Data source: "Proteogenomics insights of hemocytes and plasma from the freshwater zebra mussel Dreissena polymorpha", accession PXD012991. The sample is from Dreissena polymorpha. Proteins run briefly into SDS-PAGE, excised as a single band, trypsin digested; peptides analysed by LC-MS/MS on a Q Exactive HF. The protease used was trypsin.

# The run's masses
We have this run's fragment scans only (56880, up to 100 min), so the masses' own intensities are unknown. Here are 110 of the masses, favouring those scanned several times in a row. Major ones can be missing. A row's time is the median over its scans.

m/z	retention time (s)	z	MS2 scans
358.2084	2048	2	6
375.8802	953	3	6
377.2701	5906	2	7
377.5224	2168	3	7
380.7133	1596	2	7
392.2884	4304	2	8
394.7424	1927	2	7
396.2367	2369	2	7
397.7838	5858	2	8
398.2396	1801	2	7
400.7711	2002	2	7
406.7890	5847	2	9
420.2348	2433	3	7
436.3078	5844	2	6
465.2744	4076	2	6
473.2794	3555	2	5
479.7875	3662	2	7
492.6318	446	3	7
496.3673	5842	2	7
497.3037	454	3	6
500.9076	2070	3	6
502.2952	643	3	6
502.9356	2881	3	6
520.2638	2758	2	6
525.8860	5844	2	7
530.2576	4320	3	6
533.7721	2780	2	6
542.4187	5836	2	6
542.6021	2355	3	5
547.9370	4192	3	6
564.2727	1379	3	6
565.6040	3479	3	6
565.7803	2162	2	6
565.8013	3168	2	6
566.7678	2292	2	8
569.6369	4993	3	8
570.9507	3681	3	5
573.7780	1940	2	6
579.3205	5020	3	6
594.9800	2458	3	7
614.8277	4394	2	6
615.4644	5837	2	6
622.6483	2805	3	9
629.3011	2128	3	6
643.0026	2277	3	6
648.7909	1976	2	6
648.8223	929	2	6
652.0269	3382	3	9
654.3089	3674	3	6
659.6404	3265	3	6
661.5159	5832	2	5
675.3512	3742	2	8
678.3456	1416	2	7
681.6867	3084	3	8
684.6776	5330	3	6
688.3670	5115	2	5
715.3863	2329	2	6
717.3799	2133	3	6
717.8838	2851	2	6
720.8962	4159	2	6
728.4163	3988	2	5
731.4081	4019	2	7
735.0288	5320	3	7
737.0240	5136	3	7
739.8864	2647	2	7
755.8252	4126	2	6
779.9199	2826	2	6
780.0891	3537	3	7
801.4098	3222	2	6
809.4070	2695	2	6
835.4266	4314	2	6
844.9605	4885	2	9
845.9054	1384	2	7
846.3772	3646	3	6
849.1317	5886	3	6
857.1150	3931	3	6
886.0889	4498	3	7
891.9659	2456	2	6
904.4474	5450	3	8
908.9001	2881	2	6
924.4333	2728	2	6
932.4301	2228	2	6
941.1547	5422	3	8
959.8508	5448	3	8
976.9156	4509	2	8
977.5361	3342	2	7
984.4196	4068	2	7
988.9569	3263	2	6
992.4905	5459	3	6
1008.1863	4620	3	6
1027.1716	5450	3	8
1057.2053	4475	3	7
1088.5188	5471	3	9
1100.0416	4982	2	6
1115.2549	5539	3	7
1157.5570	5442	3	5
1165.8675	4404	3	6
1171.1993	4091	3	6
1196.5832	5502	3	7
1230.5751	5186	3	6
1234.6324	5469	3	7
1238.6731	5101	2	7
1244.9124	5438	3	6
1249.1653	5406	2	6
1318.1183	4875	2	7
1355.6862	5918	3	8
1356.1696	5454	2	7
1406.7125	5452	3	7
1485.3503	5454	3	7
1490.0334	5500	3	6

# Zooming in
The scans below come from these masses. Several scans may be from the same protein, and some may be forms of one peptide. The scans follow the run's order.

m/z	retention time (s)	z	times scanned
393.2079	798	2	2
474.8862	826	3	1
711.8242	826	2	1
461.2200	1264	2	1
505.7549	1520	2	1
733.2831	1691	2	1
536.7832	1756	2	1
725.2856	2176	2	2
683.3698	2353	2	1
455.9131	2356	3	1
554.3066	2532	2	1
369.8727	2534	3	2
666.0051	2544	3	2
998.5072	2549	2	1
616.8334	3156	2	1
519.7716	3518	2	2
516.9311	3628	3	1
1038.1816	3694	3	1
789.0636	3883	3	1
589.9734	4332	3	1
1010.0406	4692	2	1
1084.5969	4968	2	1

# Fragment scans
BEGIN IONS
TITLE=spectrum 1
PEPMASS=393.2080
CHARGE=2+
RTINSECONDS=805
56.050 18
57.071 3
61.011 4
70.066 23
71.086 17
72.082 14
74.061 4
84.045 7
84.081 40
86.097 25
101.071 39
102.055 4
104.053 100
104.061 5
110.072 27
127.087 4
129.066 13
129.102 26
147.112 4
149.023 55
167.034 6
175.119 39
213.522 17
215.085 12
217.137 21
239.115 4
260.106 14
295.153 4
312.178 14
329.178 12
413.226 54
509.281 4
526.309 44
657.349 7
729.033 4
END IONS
Marked peaks: y1 +R at 175.119; y2 +H at 312.178; y3 +T at 413.226; y4 +L at 526.309; y5 +M at 657.349; y5^2+ at 329.178; b2 +GA at 129.066; b3 +M at 260.106; y2-NH3 at 295.153; y4-NH3 at 509.281; a2 at 101.071; int. TH at 239.115; T immonium at 74.061; L/I immonium at 86.097; M immonium at 104.053; H immonium at 110.072
Ranked matches:
- GAMLTHR	99%

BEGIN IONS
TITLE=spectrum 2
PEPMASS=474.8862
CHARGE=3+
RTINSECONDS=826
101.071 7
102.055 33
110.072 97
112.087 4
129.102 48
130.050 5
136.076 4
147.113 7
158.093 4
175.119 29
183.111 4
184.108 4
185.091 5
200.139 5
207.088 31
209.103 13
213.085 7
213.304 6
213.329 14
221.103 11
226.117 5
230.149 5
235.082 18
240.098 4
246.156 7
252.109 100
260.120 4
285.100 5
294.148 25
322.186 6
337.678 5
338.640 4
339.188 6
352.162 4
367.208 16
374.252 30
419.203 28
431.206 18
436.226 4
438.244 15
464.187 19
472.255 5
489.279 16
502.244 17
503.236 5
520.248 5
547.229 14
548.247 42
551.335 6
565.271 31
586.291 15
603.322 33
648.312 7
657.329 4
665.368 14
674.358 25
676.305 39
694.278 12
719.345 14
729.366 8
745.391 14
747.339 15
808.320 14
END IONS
Marked peaks: y1 +K at 147.113; y2 +M[+15.9949] at 294.148; y3 +H at 431.206; y4 +A at 502.244; y6 +NL at 729.366; b2 +HN at 252.109; b4 +PD at 464.187; b6 +TE at 694.278; b7 +N at 808.320; y1-H2O at 129.102; y2-CH4SO at 230.149; y3-CH4SO at 367.208; y4-CH4SO at 438.244; y6-CH4SO at 665.368; b2-NH3 at 235.082; b5-H2O at 547.229; b6-H2O^2+ at 338.640; int. LAH at 322.186; E immonium at 102.055; H immonium at 110.072
Ranked matches:
- HNPDTENLAHM[+15.9949]K	99%
Likely co-fragmented peptide: RFDEQAANDKAR (3+), giving y1 at 175.119; y2 at 246.156; y3 at 374.252; b3 at 419.203; y4 at 489.279; b4 at 548.247; y5 at 603.322; y6 at 674.358; b5 at 676.305; y7 at 745.391; b6 at 747.339

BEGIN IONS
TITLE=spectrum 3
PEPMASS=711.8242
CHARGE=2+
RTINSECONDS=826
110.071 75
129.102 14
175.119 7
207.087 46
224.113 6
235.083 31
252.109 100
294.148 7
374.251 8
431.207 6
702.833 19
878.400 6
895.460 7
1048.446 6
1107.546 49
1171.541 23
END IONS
Same neutral mass as scan 2, at another charge and at about the same time. Shared peaks include that scan's b2, y2 and y3.
Marked peaks: y2 +M[+15.9949]K at 294.148; y3 +H at 431.207; y10 at 1171.541; b2 +HN at 252.109; y1-H2O at 129.102; y8-CH4SO at 895.460; y10-CH4SO at 1107.546; b2-NH3 at 235.083; a2 at 224.113; prec-H2O^2+ at 702.833; H immonium at 110.071
Ranked matches:
- HNPDTENLAHM[+15.9949]K	90%

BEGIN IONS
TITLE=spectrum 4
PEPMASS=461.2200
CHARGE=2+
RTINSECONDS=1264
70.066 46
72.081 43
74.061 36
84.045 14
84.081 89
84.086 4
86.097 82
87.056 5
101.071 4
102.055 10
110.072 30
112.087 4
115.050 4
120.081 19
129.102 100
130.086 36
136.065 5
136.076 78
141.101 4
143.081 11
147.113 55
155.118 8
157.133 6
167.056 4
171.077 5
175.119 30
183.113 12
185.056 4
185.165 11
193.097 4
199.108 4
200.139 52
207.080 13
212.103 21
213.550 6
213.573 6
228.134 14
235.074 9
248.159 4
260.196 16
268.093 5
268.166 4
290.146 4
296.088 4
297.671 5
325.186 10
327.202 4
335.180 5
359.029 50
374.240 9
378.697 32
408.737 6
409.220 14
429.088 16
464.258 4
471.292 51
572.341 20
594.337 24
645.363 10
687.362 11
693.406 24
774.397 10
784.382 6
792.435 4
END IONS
Marked peaks: y1 +K at 147.113; y2 +L at 260.196; y3 +N at 374.240; y4 +P at 471.292; y5 +T at 572.341; y6 +D at 687.362; y7 +S at 774.397; b2 +M[+15.9949]S at 235.074; y1-H2O at 129.102; y1-NH3 at 130.086; y6-H2O^2+ at 335.180; y7-H2O^2+ at 378.697; b2-CH4SO at 171.077; a2 at 207.080; int. PNL at 325.186; P immonium at 70.066; T immonium at 74.061; K-NH3 immonium at 84.081; L/I immonium at 86.097; N immonium at 87.056
Ranked matches:
- M[+15.9949]SDTPNLK	98%

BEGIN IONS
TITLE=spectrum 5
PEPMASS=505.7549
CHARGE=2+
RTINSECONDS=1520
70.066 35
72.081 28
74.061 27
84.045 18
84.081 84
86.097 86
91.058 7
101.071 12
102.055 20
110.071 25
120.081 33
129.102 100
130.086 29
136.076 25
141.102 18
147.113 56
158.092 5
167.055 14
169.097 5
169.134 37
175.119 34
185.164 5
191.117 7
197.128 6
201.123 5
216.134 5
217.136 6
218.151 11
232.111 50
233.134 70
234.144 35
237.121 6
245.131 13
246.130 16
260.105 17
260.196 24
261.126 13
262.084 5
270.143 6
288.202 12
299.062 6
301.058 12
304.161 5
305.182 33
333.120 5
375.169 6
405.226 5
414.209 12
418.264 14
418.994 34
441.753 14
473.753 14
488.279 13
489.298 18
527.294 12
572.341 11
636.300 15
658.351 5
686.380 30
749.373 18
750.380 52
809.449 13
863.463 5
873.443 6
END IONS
Marked peaks: y1 +K at 147.113; y2 +S at 234.144; y3 +A at 305.182; y4 +L at 418.264; y5 +A at 489.298; y7 +NM[+15.9949] at 750.380; y8 +L at 863.463; b2 +M[+15.9949]L at 261.126; b3 +N at 375.169; y1-H2O at 129.102; y1-NH3 at 130.086; y2-H2O at 216.134; y4-NH3^2+ at 201.123; y6-CH4SO at 572.341; y7-CH4SO at 686.380; b2-CH4SO at 197.128; a2 at 233.134; prec-CH4SO^2+ at 473.753; int. NM[+15.9949]A at 333.120; K-NH3 immonium at 84.081; L/I immonium at 86.097
Ranked matches:
- M[+15.9949]LNM[+15.9949]ALASK	99%

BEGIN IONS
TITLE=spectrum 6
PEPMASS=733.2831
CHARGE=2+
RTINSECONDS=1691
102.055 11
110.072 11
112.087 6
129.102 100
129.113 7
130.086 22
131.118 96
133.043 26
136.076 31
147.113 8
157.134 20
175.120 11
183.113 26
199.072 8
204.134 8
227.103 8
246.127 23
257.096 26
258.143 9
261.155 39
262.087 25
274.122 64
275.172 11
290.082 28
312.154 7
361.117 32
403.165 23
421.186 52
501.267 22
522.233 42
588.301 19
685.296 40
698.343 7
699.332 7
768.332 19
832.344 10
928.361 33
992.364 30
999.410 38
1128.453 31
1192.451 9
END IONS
Marked peaks: y1 +K at 147.113; y2 +G at 204.134; y3 +G at 261.155; y4 +C[+57.0215] at 421.186; y5 +T at 522.233; y6 +Y at 685.296; y8 +C[+57.0215]M[+15.9949] at 992.364; y10 +EA at 1192.451; b2 +LC[+57.0215] at 274.122; b3 +E at 403.165; y1-H2O at 129.102; y1-NH3 at 130.086; y7-CH4SO at 768.332; y8-CH4SO at 928.361; a2 at 246.127; int. C[+57.0215]EA at 361.117; E immonium at 102.055; C(cam) immonium at 133.043; Y immonium at 136.076
Ranked matches:
- LC[+57.0215]EAC[+57.0215]M[+15.9949]YTC[+57.0215]GGK	99%

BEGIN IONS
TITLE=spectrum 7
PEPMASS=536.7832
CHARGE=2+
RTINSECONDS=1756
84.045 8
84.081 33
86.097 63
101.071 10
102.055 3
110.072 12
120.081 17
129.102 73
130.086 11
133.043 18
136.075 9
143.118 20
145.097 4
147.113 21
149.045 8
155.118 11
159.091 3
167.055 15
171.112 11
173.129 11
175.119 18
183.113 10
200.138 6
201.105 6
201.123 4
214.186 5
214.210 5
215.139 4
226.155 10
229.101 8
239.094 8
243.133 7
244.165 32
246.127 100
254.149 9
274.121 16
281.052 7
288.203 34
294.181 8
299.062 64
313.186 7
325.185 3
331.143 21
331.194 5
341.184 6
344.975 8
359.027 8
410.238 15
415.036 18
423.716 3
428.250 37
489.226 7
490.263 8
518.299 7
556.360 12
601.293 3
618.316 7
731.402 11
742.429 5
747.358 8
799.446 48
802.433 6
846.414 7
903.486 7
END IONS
Marked peaks: y1 +K at 147.113; y2 +P at 244.165; y3 +S at 331.194; y4 +P at 428.250; y6 +WK at 742.429; y7 +G at 799.446; b2 +C[+57.0215]L at 274.121; b3 +G at 331.143; y1-H2O at 129.102; y1-NH3 at 130.086; y2-H2O at 226.155; y3-H2O at 313.186; y4-H2O at 410.238; a1 at 133.043; a2 at 246.127; K-NH3 immonium at 84.081; L/I immonium at 86.097; W immonium at 159.091
Ranked matches:
- C[+57.0215]LGWKPSPK	99%
Likely co-fragmented peptide: GLTALQSQQK (2+), giving b2 at 171.112; y4 at 490.263; y5 at 618.316; y6 at 731.402; y8 at 903.486

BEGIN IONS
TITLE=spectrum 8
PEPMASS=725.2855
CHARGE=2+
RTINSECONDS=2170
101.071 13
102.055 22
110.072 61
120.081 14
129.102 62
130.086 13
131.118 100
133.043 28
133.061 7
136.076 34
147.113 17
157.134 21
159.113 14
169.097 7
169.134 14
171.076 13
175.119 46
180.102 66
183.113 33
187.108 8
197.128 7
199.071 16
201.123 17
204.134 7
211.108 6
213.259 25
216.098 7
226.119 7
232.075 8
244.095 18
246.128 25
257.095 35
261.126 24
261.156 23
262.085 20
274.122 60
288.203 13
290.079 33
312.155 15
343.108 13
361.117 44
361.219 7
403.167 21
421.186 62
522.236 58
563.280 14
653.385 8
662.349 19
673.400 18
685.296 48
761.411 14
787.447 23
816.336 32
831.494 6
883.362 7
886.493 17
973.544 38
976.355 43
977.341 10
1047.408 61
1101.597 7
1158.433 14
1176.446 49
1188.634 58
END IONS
Compared with scan 6, the neutral mass is about 16.00 Da lighter. Shared peaks include scan 6's b2, b3, y1, y2, y3, y4, y5 and y6. Moved by the same mass: that scan's y10 to 1176.446.
Marked peaks: y1 +K at 147.113; y2 +G at 204.134; y3 +G at 261.156; y4 +C[+57.0215] at 421.186; y5 +T at 522.236; y6 +Y at 685.296; y7 +M at 816.336; y9 +AC[+57.0215] at 1047.408; y10 +E at 1176.446; b2 +LC[+57.0215] at 274.122; b3 +E at 403.167; y1-H2O at 129.102; y1-NH3 at 130.086; y2-NH3 at 187.108; y10-H2O at 1158.433; a2 at 246.128; int. C[+57.0215]EA-H2O at 343.108; int. C[+57.0215]EA at 361.117; E immonium at 102.055; C(cam) immonium at 133.043; Y immonium at 136.076
Ranked matches:
- LC[+57.0215]EAC[+57.0215]MYTC[+57.0215]GGK	99%

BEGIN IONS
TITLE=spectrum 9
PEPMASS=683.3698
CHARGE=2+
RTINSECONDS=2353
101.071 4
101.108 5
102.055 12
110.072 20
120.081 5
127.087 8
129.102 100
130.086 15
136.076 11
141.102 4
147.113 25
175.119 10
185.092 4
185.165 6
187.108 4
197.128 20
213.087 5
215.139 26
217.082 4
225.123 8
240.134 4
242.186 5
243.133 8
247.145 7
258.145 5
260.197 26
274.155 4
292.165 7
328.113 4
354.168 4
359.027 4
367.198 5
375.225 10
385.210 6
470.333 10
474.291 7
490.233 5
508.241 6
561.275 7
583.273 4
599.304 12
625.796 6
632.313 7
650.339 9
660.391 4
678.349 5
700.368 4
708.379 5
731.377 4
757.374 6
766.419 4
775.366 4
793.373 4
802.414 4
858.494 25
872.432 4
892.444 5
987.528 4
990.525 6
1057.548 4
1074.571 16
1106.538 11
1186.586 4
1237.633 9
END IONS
Marked peaks: y1 +K at 147.113; y2 +L at 260.197; y3 +D at 375.225; y4 +V at 474.291; y6 +SV at 660.391; y8 +PT at 858.494; y9 +E at 987.528; y10 +S at 1074.571; y11 +Y at 1237.633; b2 +KY at 292.165; b4 +SE at 508.241; b7 +PTS at 793.373; b8 +V at 892.444; b10 +VD at 1106.538; y1-H2O at 129.102; y1-NH3 at 130.086; y2-H2O at 242.186; y10-NH3 at 1057.548; b2-H2O at 274.155; b4-H2O at 490.233; b7-H2O at 775.366; a1 at 101.108; int. PTSV at 385.210; int. PTSVVD at 599.304; E immonium at 102.055; Y immonium at 136.076
Ranked matches:
- KYSEPTSVVDLK	99%

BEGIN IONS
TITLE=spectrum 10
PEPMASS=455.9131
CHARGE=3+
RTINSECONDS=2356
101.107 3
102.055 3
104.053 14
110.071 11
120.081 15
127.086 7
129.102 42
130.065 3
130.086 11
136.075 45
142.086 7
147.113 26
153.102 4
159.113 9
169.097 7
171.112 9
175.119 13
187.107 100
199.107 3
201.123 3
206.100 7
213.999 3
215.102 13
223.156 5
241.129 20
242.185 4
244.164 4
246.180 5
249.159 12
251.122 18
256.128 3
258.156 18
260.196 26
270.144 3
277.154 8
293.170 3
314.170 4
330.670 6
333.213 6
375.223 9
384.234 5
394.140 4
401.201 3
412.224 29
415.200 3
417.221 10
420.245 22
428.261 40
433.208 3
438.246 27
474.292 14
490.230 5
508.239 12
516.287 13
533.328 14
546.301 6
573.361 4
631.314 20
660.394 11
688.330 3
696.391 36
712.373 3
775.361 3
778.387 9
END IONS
Same neutral mass as scan 9, at another charge and at about the same time. Recurring here: that scan's b4, y1, y2, y3, y4 and y6.
Marked peaks: y1 +K at 147.113; y2 +L at 260.196; y3 +D at 375.223; y4 +V at 474.292; y5 +V at 573.361; y6 +S at 660.394; b4 at 508.239; y1-H2O at 129.102; y1-NH3 at 130.086; y2-H2O at 242.185; b4-H2O at 490.230; b6-H2O at 688.330; b7-H2O at 775.361; a1 at 101.107; int. VVD at 314.170; int. SVVD at 401.201; E immonium at 102.055; Y immonium at 136.075
Ranked matches:
- KYSEPTSVVDLK	99%

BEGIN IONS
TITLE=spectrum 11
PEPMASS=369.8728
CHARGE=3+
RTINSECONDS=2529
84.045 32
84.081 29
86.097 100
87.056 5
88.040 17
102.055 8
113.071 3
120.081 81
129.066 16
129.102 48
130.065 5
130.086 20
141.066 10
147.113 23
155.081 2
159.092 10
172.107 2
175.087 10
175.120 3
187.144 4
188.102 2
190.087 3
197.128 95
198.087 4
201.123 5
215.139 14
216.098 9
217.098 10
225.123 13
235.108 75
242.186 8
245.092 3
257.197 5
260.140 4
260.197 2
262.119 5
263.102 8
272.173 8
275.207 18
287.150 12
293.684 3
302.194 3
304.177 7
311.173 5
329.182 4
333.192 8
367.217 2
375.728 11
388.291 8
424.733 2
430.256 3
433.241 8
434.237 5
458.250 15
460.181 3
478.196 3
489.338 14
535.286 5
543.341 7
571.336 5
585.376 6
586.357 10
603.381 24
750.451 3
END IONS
Marked peaks: y1 +K at 147.113; y2 +K at 275.207; y3 +L at 388.291; y4 +T at 489.338; y5 +N at 603.381; y5^2+ at 302.194; y6 +F at 750.451; y6^2+ at 375.728; y7^2+ +D at 433.241; y1-H2O at 129.102; y1-NH3 at 130.086; y2-H2O at 257.197; y5-H2O at 585.376; y5-NH3 at 586.357; y5-NH3^2+ at 293.684; y6-NH3^2+ at 367.217; y7-NH3^2+ at 424.733; b2-H2O at 225.123; a1 at 102.055; a2 at 215.139; int. NT-CO at 188.102; int. NT-H2O at 198.087; int. NT at 216.098; int. DF-CO at 235.108; int. LK at 242.186; int. FN at 262.119; int. DF at 263.102; int. NTL-H2O at 311.173; int. NTL at 329.182; int. DFNT at 478.196; E-H2O immonium at 84.045; K-NH3 immonium at 84.081; L/I immonium at 86.097; N immonium at 87.056; D immonium at 88.040; F immonium at 120.081
Ranked matches:
- ELDFNTLKK	99%

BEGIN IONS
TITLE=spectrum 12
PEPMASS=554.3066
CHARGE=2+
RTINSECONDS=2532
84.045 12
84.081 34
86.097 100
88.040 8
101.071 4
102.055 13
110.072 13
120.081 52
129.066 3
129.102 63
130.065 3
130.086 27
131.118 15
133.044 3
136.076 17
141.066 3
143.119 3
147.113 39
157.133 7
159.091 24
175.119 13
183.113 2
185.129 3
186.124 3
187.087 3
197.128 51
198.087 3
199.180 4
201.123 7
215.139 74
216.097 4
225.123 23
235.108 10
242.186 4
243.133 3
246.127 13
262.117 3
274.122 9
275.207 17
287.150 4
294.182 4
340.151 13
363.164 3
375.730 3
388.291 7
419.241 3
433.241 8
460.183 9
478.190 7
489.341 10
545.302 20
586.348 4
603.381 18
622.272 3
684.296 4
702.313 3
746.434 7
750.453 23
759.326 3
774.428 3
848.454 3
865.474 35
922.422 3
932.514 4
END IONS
Same neutral mass as scan 11, at another charge and at about the same time. Shared peaks include that scan's y1, y2, y3, y4, y5, y6, y6^2+ and y7^2+.
Marked peaks: y1 +K at 147.113; y2 +K at 275.207; y3 +L at 388.291; y4 +T at 489.341; y5 +N at 603.381; y6 +F at 750.453; y6^2+ at 375.730; y7 +D at 865.474; y7^2+ at 433.241; b2 +EL at 243.133; y1-H2O at 129.102; y1-NH3 at 130.086; y5-NH3 at 586.348; y7-NH3 at 848.454; b2-H2O at 225.123; b3-H2O at 340.151; b6-H2O at 702.313; a1 at 102.055; a2 at 215.139; prec-H2O^2+ at 545.302; int. NT-H2O at 198.087; int. NT at 216.097; int. LK at 242.186; int. FN at 262.117; int. FNT at 363.164; int. DFNT at 478.190; E-H2O immonium at 84.045; K-NH3 immonium at 84.081; L/I immonium at 86.097; D immonium at 88.040; F immonium at 120.081
Ranked matches:
- ELDFNTLKK	99%

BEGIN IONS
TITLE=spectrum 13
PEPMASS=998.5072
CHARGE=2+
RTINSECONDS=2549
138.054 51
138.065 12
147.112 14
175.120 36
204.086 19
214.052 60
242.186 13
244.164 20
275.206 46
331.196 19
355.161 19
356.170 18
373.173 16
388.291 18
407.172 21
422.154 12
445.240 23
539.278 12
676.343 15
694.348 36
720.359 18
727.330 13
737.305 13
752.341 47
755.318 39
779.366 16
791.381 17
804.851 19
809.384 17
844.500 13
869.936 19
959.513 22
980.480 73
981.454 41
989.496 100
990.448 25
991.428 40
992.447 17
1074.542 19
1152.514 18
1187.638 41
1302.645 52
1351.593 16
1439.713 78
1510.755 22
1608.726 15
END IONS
Marked peaks: y1 +K at 147.112; y2 +K at 275.206; y3 +L at 388.291; y7 at 844.500; y8 +D at 959.513; y9 +D at 1074.542; y10 +L at 1187.638; y11 +D at 1302.645; y12 +H at 1439.713; y12^2+ at 720.359; y13 +A at 1510.755; y15^2+ +DL at 869.936; b3 +EKD at 373.173; b6 +LAH at 694.348; b7 +D at 809.384; b10 +LDD at 1152.514; b12 +AQ at 1351.593; b14 +QE at 1608.726; b14^2+ at 804.851; b3-H2O at 355.161; b5-H2O at 539.278; b6-H2O at 676.343; b7-H2O at 791.381; prec-H2O^2+ at 989.496; int. LK at 242.186
Ranked matches:
- EKDLAHDLDDAQQELKK	99%

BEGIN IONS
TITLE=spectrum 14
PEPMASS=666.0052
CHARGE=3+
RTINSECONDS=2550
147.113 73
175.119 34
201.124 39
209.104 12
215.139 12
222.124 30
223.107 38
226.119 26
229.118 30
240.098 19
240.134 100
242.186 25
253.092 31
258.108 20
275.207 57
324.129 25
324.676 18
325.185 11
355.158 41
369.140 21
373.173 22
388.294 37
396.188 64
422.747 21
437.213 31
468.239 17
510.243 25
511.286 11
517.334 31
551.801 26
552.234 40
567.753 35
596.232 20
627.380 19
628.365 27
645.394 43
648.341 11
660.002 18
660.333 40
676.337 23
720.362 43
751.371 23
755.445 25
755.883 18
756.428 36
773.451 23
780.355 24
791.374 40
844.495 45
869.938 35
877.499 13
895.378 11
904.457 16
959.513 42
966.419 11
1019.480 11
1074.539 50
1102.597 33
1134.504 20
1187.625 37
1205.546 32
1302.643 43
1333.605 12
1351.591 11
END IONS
The same neutral mass as scan 13, at another charge and at about the same time. Recurring here: scan 13's y3, y7, y8, y9, y10, y11, y12^2+ and y15^2+.
Marked peaks: y1 +K at 147.113; y2 +K at 275.207; y3 +L at 388.294; y4 +E at 517.334; y5 +Q at 645.394; y6 +Q at 773.451; y7 +A at 844.495; y7^2+ at 422.747; y8 +D at 959.513; y9 +D at 1074.539; y10 +L at 1187.625; y11 +D at 1302.643; y12^2+ +H at 720.362; y13^2+ +A at 755.883; y15^2+ +DL at 869.938; b3 +EKD at 373.173; b12 at 1351.591; y5-H2O at 627.380; y5-NH3 at 628.365; y6-H2O at 755.445; y6-NH3 at 756.428; b2-H2O at 240.134; b3-H2O at 355.158; b4-H2O at 468.239; b6-H2O at 676.337; b7-H2O at 791.374; b7-H2O^2+ at 396.188; b8-H2O at 904.457; b9-H2O at 1019.480; b9-H2O^2+ at 510.243; b10-H2O at 1134.504; b10-H2O^2+ at 567.753; b11-H2O at 1205.546; b12-H2O at 1333.605; prec-H2O^3+ at 660.002; prec-NH3^3+ at 660.333; int. DL-CO at 201.124; int. AH at 209.104; int. DL at 229.118; int. QE-H2O at 240.098; int. LK at 242.186; int. HD at 253.092; int. QE at 258.108; int. AHD at 324.129; int. DLAH at 437.213
Ranked matches:
- EKDLAHDLDDAQQELKK	99%

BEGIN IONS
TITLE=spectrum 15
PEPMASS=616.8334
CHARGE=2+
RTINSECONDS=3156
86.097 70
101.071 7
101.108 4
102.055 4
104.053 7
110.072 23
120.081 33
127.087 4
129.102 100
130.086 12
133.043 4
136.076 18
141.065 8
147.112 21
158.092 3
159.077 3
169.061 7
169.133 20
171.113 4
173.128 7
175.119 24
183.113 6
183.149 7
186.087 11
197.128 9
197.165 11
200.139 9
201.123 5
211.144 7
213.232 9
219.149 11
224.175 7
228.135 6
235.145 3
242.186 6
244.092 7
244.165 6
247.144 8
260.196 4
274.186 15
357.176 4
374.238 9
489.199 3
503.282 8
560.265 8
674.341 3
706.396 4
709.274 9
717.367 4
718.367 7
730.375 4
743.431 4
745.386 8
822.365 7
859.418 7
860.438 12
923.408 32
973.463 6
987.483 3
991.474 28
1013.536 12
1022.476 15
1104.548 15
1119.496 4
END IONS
Marked peaks: y1 +K at 147.112; y2 +L at 260.196; y3 +N at 374.238; y4 +E at 503.282; y7 +DEI at 860.438; y8 +M at 991.474; y9 +L at 1104.548; b2 +KL at 242.186; b6 at 730.375; b7 +E at 859.418; b8 +N at 973.463; y1-H2O at 129.102; y1-NH3 at 130.086; b2-H2O at 224.175; b6-NH3^2+ at 357.176; a1 at 101.108; int. LMDE at 489.199; L/I immonium at 86.097; E immonium at 102.055; M immonium at 104.053
Ranked matches:
- KLMDEIENLK	99%

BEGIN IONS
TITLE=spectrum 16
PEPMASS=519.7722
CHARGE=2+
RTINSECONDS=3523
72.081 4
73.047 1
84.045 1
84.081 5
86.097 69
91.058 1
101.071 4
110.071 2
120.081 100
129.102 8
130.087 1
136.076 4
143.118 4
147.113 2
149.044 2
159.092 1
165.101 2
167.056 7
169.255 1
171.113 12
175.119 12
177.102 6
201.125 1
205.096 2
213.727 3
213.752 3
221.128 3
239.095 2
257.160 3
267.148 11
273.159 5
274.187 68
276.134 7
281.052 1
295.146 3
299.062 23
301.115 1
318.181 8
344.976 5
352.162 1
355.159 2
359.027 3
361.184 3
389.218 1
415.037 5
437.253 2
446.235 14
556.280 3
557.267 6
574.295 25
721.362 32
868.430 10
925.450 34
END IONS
Marked peaks: y1 +R at 175.119; y2 +V at 274.187; y3 +D at 389.218; y4 +G at 446.235; y5 +Q at 574.295; y6 +F at 721.362; y6^2+ at 361.184; y7 +F at 868.430; y8 +G at 925.450; b2 +IG at 171.113; b3 +F at 318.181; y2-NH3 at 257.160; y5-H2O at 556.280; y5-NH3 at 557.267; a2 at 143.118; int. GF-CO at 177.102; int. GF at 205.096; int. FF-CO at 267.148; int. FQ at 276.134; int. FF at 295.146; int. QGD at 301.115; int. GFF at 352.162; V immonium at 72.081; Q-NH3 immonium at 84.045; L/I immonium at 86.097; Q immonium at 101.071; F immonium at 120.081
Ranked matches:
- IGFFQGDVR	99%

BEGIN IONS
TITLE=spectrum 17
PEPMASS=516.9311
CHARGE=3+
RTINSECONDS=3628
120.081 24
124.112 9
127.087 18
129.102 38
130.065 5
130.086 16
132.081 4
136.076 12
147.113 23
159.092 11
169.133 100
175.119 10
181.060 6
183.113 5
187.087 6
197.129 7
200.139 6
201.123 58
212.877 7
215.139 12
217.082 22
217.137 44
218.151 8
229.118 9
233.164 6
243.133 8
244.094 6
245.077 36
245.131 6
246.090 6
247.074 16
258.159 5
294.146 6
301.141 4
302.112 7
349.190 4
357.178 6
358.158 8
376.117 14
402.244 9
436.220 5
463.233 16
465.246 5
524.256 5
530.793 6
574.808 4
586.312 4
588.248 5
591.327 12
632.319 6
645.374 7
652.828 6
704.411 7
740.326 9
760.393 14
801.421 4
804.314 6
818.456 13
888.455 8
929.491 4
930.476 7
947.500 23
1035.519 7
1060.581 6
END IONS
Marked peaks: y1 +K at 147.113; y2 +A at 218.151; y3 +M at 349.190; y4 +N at 463.233; y5 +K at 591.327; y6 +L at 704.411; y7 +N at 818.456; y8 +E at 947.500; y9 +I at 1060.581; y9^2+ at 530.793; y11^2+ +DE at 652.828; b2 +LM at 245.131; y1-H2O at 129.102; y1-NH3 at 130.086; y2-H2O at 200.139; y2-NH3 at 201.123; y7-NH3 at 801.421; y8-H2O at 929.491; y8-NH3 at 930.476; y8-H2O^2+ at 465.246; y10-H2O^2+ at 586.312; a2 at 217.137; int. IEN at 357.178; int. DEI at 358.158; int. MDE at 376.117
Ranked matches:
- LMDEIENLKNMAK	99%

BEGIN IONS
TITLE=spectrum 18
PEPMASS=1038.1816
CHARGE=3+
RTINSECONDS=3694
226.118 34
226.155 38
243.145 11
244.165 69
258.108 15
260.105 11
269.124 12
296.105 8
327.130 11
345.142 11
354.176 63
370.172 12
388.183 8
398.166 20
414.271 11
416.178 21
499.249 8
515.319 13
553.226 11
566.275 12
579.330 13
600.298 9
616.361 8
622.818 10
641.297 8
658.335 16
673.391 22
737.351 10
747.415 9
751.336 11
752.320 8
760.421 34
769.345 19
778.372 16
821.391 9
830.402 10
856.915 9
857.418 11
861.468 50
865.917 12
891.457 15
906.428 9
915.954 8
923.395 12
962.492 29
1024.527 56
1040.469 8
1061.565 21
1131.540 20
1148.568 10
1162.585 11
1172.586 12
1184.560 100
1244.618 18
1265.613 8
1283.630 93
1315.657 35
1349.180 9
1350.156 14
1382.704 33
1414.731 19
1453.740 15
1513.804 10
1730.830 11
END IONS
Marked peaks: y2 +PK at 244.165; y4 +GL at 414.271; y5 +T at 515.319; y6 +T at 616.361; y7 +G at 673.391; y8 +S at 760.421; y9 +T at 861.468; y10 +Y at 1024.527; y11 +C[+57.0215] at 1184.560; y12 +V at 1283.630; y13 +V at 1382.704; y14 +A at 1453.740; y23^2+ at 1172.586; y26^2+ +PQQ at 1349.180; b3 +AGE at 258.108; b4 +S at 345.142; b5 +A at 416.178; b7 +PQ at 641.297; b8 +Q at 769.345; b12 at 1162.585; b17^2+ at 830.402; b18 +A at 1730.830; b18^2+ at 865.917; y2-H2O at 226.155; y12-H2O at 1265.613; b4-H2O at 327.130; b5-H2O at 398.166; b8-H2O at 751.336; b8-NH3 at 752.320; b17-H2O^2+ at 821.391; b18-H2O^2+ at 856.915; b18-NH3^2+ at 857.418; a5 at 388.183; int. PQ at 226.118; int. VC[+57.0215] at 260.105; int. PQQ at 354.176; int. PAGPDD at 553.226
Ranked matches:
- AGESAPQQPKPAGPDDLAVVC[+57.0215]YTSGTTGLPK	99%

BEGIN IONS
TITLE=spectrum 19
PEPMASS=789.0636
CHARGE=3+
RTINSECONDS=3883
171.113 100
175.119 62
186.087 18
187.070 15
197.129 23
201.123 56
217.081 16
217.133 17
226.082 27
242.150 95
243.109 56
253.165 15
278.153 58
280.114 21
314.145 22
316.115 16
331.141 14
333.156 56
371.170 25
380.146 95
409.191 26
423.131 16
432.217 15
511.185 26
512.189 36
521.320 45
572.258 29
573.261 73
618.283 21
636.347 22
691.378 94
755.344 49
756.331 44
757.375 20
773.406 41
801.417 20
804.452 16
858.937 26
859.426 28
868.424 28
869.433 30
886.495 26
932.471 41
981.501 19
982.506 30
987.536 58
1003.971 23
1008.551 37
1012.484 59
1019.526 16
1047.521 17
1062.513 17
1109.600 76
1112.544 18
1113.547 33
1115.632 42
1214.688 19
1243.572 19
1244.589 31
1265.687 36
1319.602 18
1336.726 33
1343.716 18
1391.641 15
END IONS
Marked peaks: y1 +R at 175.119; y4 +AFK at 521.320; y5 +D at 636.347; y6 +H at 773.406; y7 +L at 886.495; y8 +T at 987.536; y9 +K at 1115.632; y13^2+ at 801.417; y14^2+ +D at 858.937; y15^2+ +F at 932.471; y16^2+ +C[+57.0215] at 1012.484; b2 +GL at 171.113; b3 +A at 242.150; y3-NH3^2+ at 217.133; y16-NH3^2+ at 1003.971; int. AVC[+57.0215] at 331.141; int. C[+57.0215]FD at 423.131
Ranked matches:
- GLAVC[+57.0215]FDEEEVKTLHDAFKR as its M+1 isotope	99%

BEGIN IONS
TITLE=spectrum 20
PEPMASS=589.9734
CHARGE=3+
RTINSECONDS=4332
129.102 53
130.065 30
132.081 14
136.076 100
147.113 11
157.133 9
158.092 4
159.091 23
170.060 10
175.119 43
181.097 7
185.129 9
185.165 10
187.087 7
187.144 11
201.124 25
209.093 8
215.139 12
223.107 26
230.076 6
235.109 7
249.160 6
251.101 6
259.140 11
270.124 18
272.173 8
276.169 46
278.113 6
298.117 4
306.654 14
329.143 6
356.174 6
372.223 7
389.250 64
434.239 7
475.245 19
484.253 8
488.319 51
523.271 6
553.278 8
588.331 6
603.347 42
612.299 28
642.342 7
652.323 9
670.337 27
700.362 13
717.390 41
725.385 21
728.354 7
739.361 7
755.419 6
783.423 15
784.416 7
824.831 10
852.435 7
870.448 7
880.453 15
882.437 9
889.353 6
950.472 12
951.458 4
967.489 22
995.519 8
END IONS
Marked peaks: y1 +R at 175.119; y2 +T at 276.169; y3 +L at 389.250; y4 +V at 488.319; y5 +D at 603.347; y6 +N at 717.390; y7 +Y at 880.453; y8 +S at 967.489; y8^2+ at 484.253; y1-NH3 at 158.092; y2-NH3 at 259.140; y3-NH3 at 372.223; y6-NH3 at 700.362; y8-NH3 at 950.472; y8-H2O^2+ at 475.245; b2-H2O at 209.093; b5-H2O at 670.337; b6-H2O at 783.423; b7-H2O at 870.448; int. LT-CO at 187.144; int. IS at 201.124; int. LT at 215.139; int. SY-CO at 223.107; int. ND at 230.076; int. SY at 251.101; int. YN at 278.113; int. NDV at 329.143; Y immonium at 136.076; W immonium at 159.091
Ranked matches:
- EPFKWISYNDVLTR	99%

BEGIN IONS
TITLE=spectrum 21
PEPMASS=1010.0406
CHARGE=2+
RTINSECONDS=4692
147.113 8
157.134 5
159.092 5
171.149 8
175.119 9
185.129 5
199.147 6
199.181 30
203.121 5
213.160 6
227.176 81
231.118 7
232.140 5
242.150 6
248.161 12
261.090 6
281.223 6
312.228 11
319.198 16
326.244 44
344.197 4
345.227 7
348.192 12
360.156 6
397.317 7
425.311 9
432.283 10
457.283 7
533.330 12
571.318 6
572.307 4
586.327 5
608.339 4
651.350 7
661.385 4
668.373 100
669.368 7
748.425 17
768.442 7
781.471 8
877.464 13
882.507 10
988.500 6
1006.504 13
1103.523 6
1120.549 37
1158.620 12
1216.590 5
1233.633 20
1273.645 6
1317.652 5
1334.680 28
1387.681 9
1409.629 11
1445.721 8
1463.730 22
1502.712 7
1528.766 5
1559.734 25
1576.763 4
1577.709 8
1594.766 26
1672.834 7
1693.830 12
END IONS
Marked peaks: y1 +K at 147.113; y2 +T at 248.161; y3 +A at 319.198; y4 +L at 432.283; y5 +T at 533.330; y6 +Q at 661.385; y7 +S at 748.425; y8 +E at 877.464; y9 +E at 1006.504; y10 +N at 1120.549; y11 +L at 1233.633; y12 +T at 1334.680; y13 +E at 1463.730; y14 +M at 1594.766; y15 +V at 1693.830; b2 +IL at 227.176; b3 +V at 326.244; b4 +V at 425.311; y9-H2O at 988.500; y10-NH3 at 1103.523; y12-NH3 at 1317.652; y13-H2O at 1445.721; y14-H2O at 1576.763; a2 at 199.181; a4 at 397.317; int. VM-CO at 203.121; int. LV at 213.160; int. VM at 231.118; int. ME at 261.090; int. LVV at 312.228
Ranked matches:
- ILVVMETLNEESQTLATK	99%
Likely co-fragmented peptide: ALYLGDNDFETLPPEIGR (2+), giving y1 at 175.119; b2 at 185.129; y2 at 232.140; y3 at 345.227; b3 at 348.192; y5 at 571.318; y6 at 668.373; y8 at 882.507; y10 at 1158.620; y11 at 1273.645; y12 at 1387.681; y13 at 1502.712; y14 at 1559.734

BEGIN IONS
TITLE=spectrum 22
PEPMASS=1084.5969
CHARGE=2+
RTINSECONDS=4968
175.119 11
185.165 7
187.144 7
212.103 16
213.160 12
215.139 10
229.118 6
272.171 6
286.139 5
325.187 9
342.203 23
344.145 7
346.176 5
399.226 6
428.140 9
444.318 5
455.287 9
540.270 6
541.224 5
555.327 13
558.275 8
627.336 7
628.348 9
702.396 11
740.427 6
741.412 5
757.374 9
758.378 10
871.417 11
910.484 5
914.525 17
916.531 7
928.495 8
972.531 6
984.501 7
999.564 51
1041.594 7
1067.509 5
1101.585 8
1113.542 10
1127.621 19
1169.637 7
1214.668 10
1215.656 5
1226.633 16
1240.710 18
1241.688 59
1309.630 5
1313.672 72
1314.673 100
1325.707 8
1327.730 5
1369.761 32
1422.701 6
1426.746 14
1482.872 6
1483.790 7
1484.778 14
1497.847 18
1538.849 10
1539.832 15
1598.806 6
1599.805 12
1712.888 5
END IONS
Marked peaks: y1 +R at 175.119; y2 +P at 272.171; y5 +PSV at 555.327; y6 +F at 702.396; y9 +PTV at 999.564; y10 +Q at 1127.621; y11 +L at 1240.710; y12 +E at 1369.761; y13 +K at 1497.847; b2 +TL at 215.139; b5 +LDD at 558.275; b8 +IKE at 928.495; b9 +L at 1041.594; b10 +Q at 1169.637; y13-H2O^2+ at 740.427; b5-H2O at 540.270; b8-H2O at 910.484; a2 at 187.144; int. LLD at 342.203; int. LDD at 344.145
Ranked matches:
- TLLDDIKELQPTVFPSVPR	99%

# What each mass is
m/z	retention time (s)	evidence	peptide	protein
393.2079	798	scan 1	GAMLTHR	long-chain-fatty-acid--CoA ligase (A0A9D4CYI0)
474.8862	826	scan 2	HNPDTENLAHM[+15.9949]K	Endoplasmic reticulum transmembrane protein (A0A9D4MSU0)
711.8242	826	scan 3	HNPDTENLAHM[+15.9949]K	Endoplasmic reticulum transmembrane protein (A0A9D4MSU0)
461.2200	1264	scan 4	M[+15.9949]SDTPNLK	long-chain-fatty-acid--CoA ligase (A0A9D4CYI0)
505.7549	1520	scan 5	M[+15.9949]LNM[+15.9949]ALASK	long-chain-fatty-acid--CoA ligase (A0A9D4CYI0)
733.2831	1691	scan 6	LC[+57.0215]EAC[+57.0215]M[+15.9949]YTC[+57.0215]GGK	long-chain-fatty-acid--CoA ligase (A0A9D4CYI0)
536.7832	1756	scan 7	C[+57.0215]LGWKPSPK	long-chain-fatty-acid--CoA ligase (A0A9D4CYI0)
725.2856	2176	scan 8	LC[+57.0215]EAC[+57.0215]MYTC[+57.0215]GGK	long-chain-fatty-acid--CoA ligase (A0A9D4CYI0)
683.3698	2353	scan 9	KYSEPTSVVDLK	Endoplasmic reticulum transmembrane protein (A0A9D4MSU0)
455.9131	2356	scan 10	KYSEPTSVVDLK	Endoplasmic reticulum transmembrane protein (A0A9D4MSU0)
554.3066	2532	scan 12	ELDFNTLKK	Endoplasmic reticulum transmembrane protein (A0A9D4MSU0)
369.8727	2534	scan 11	ELDFNTLKK	Endoplasmic reticulum transmembrane protein (A0A9D4MSU0)
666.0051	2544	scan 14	EKDLAHDLDDAQQELKK	Endoplasmic reticulum transmembrane protein (A0A9D4MSU0)
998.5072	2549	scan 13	EKDLAHDLDDAQQELKK	Endoplasmic reticulum transmembrane protein (A0A9D4MSU0)
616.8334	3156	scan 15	KLMDEIENLK	Endoplasmic reticulum transmembrane protein (A0A9D4MSU0)
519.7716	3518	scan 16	IGFFQGDVR	long-chain-fatty-acid--CoA ligase (A0A9D4CYI0)
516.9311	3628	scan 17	LMDEIENLKNMAK	Endoplasmic reticulum transmembrane protein (A0A9D4MSU0)
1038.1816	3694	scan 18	AGESAPQQPKPAGPDDLAVVC[+57.0215]YTSGTTGLPK	long-chain-fatty-acid--CoA ligase (A0A9D4CYI0)
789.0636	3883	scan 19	GLAVC[+57.0215]FDEEEVKTLHDAFKR as its M+1 isotope	long-chain-fatty-acid--CoA ligase (A0A9D4CYI0)
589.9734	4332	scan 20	EPFKWISYNDVLTR	long-chain-fatty-acid--CoA ligase (A0A9D4CYI0)
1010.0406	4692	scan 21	ILVVMETLNEESQTLATK	long-chain-fatty-acid--CoA ligase (A0A9D4CYI0)
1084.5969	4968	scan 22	TLLDDIKELQPTVFPSVPR	long-chain-fatty-acid--CoA ligase (A0A9D4CYI0)

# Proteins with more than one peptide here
- Scans 1, 4, 5, 6, 7, 8, 16, 18, 19, 20, 21 and 22: 11 peptides of long-chain-fatty-acid--CoA ligase (DPMN_041282, A0A9D4CYI0). These scans cover residues 70-89, 99-121, 205-230, 244-281, 320-359 and 381-389 of its 394 residues.
- Scans 2, 3, 9, 10, 11, 12, 13, 14, 15 and 17: 6 peptides of Endoplasmic reticulum transmembrane protein (DPMN_005092, A0A9D4MSU0). These scans cover residues 72-95, 149-162, 174-190 and 199-207 of its 227 residues.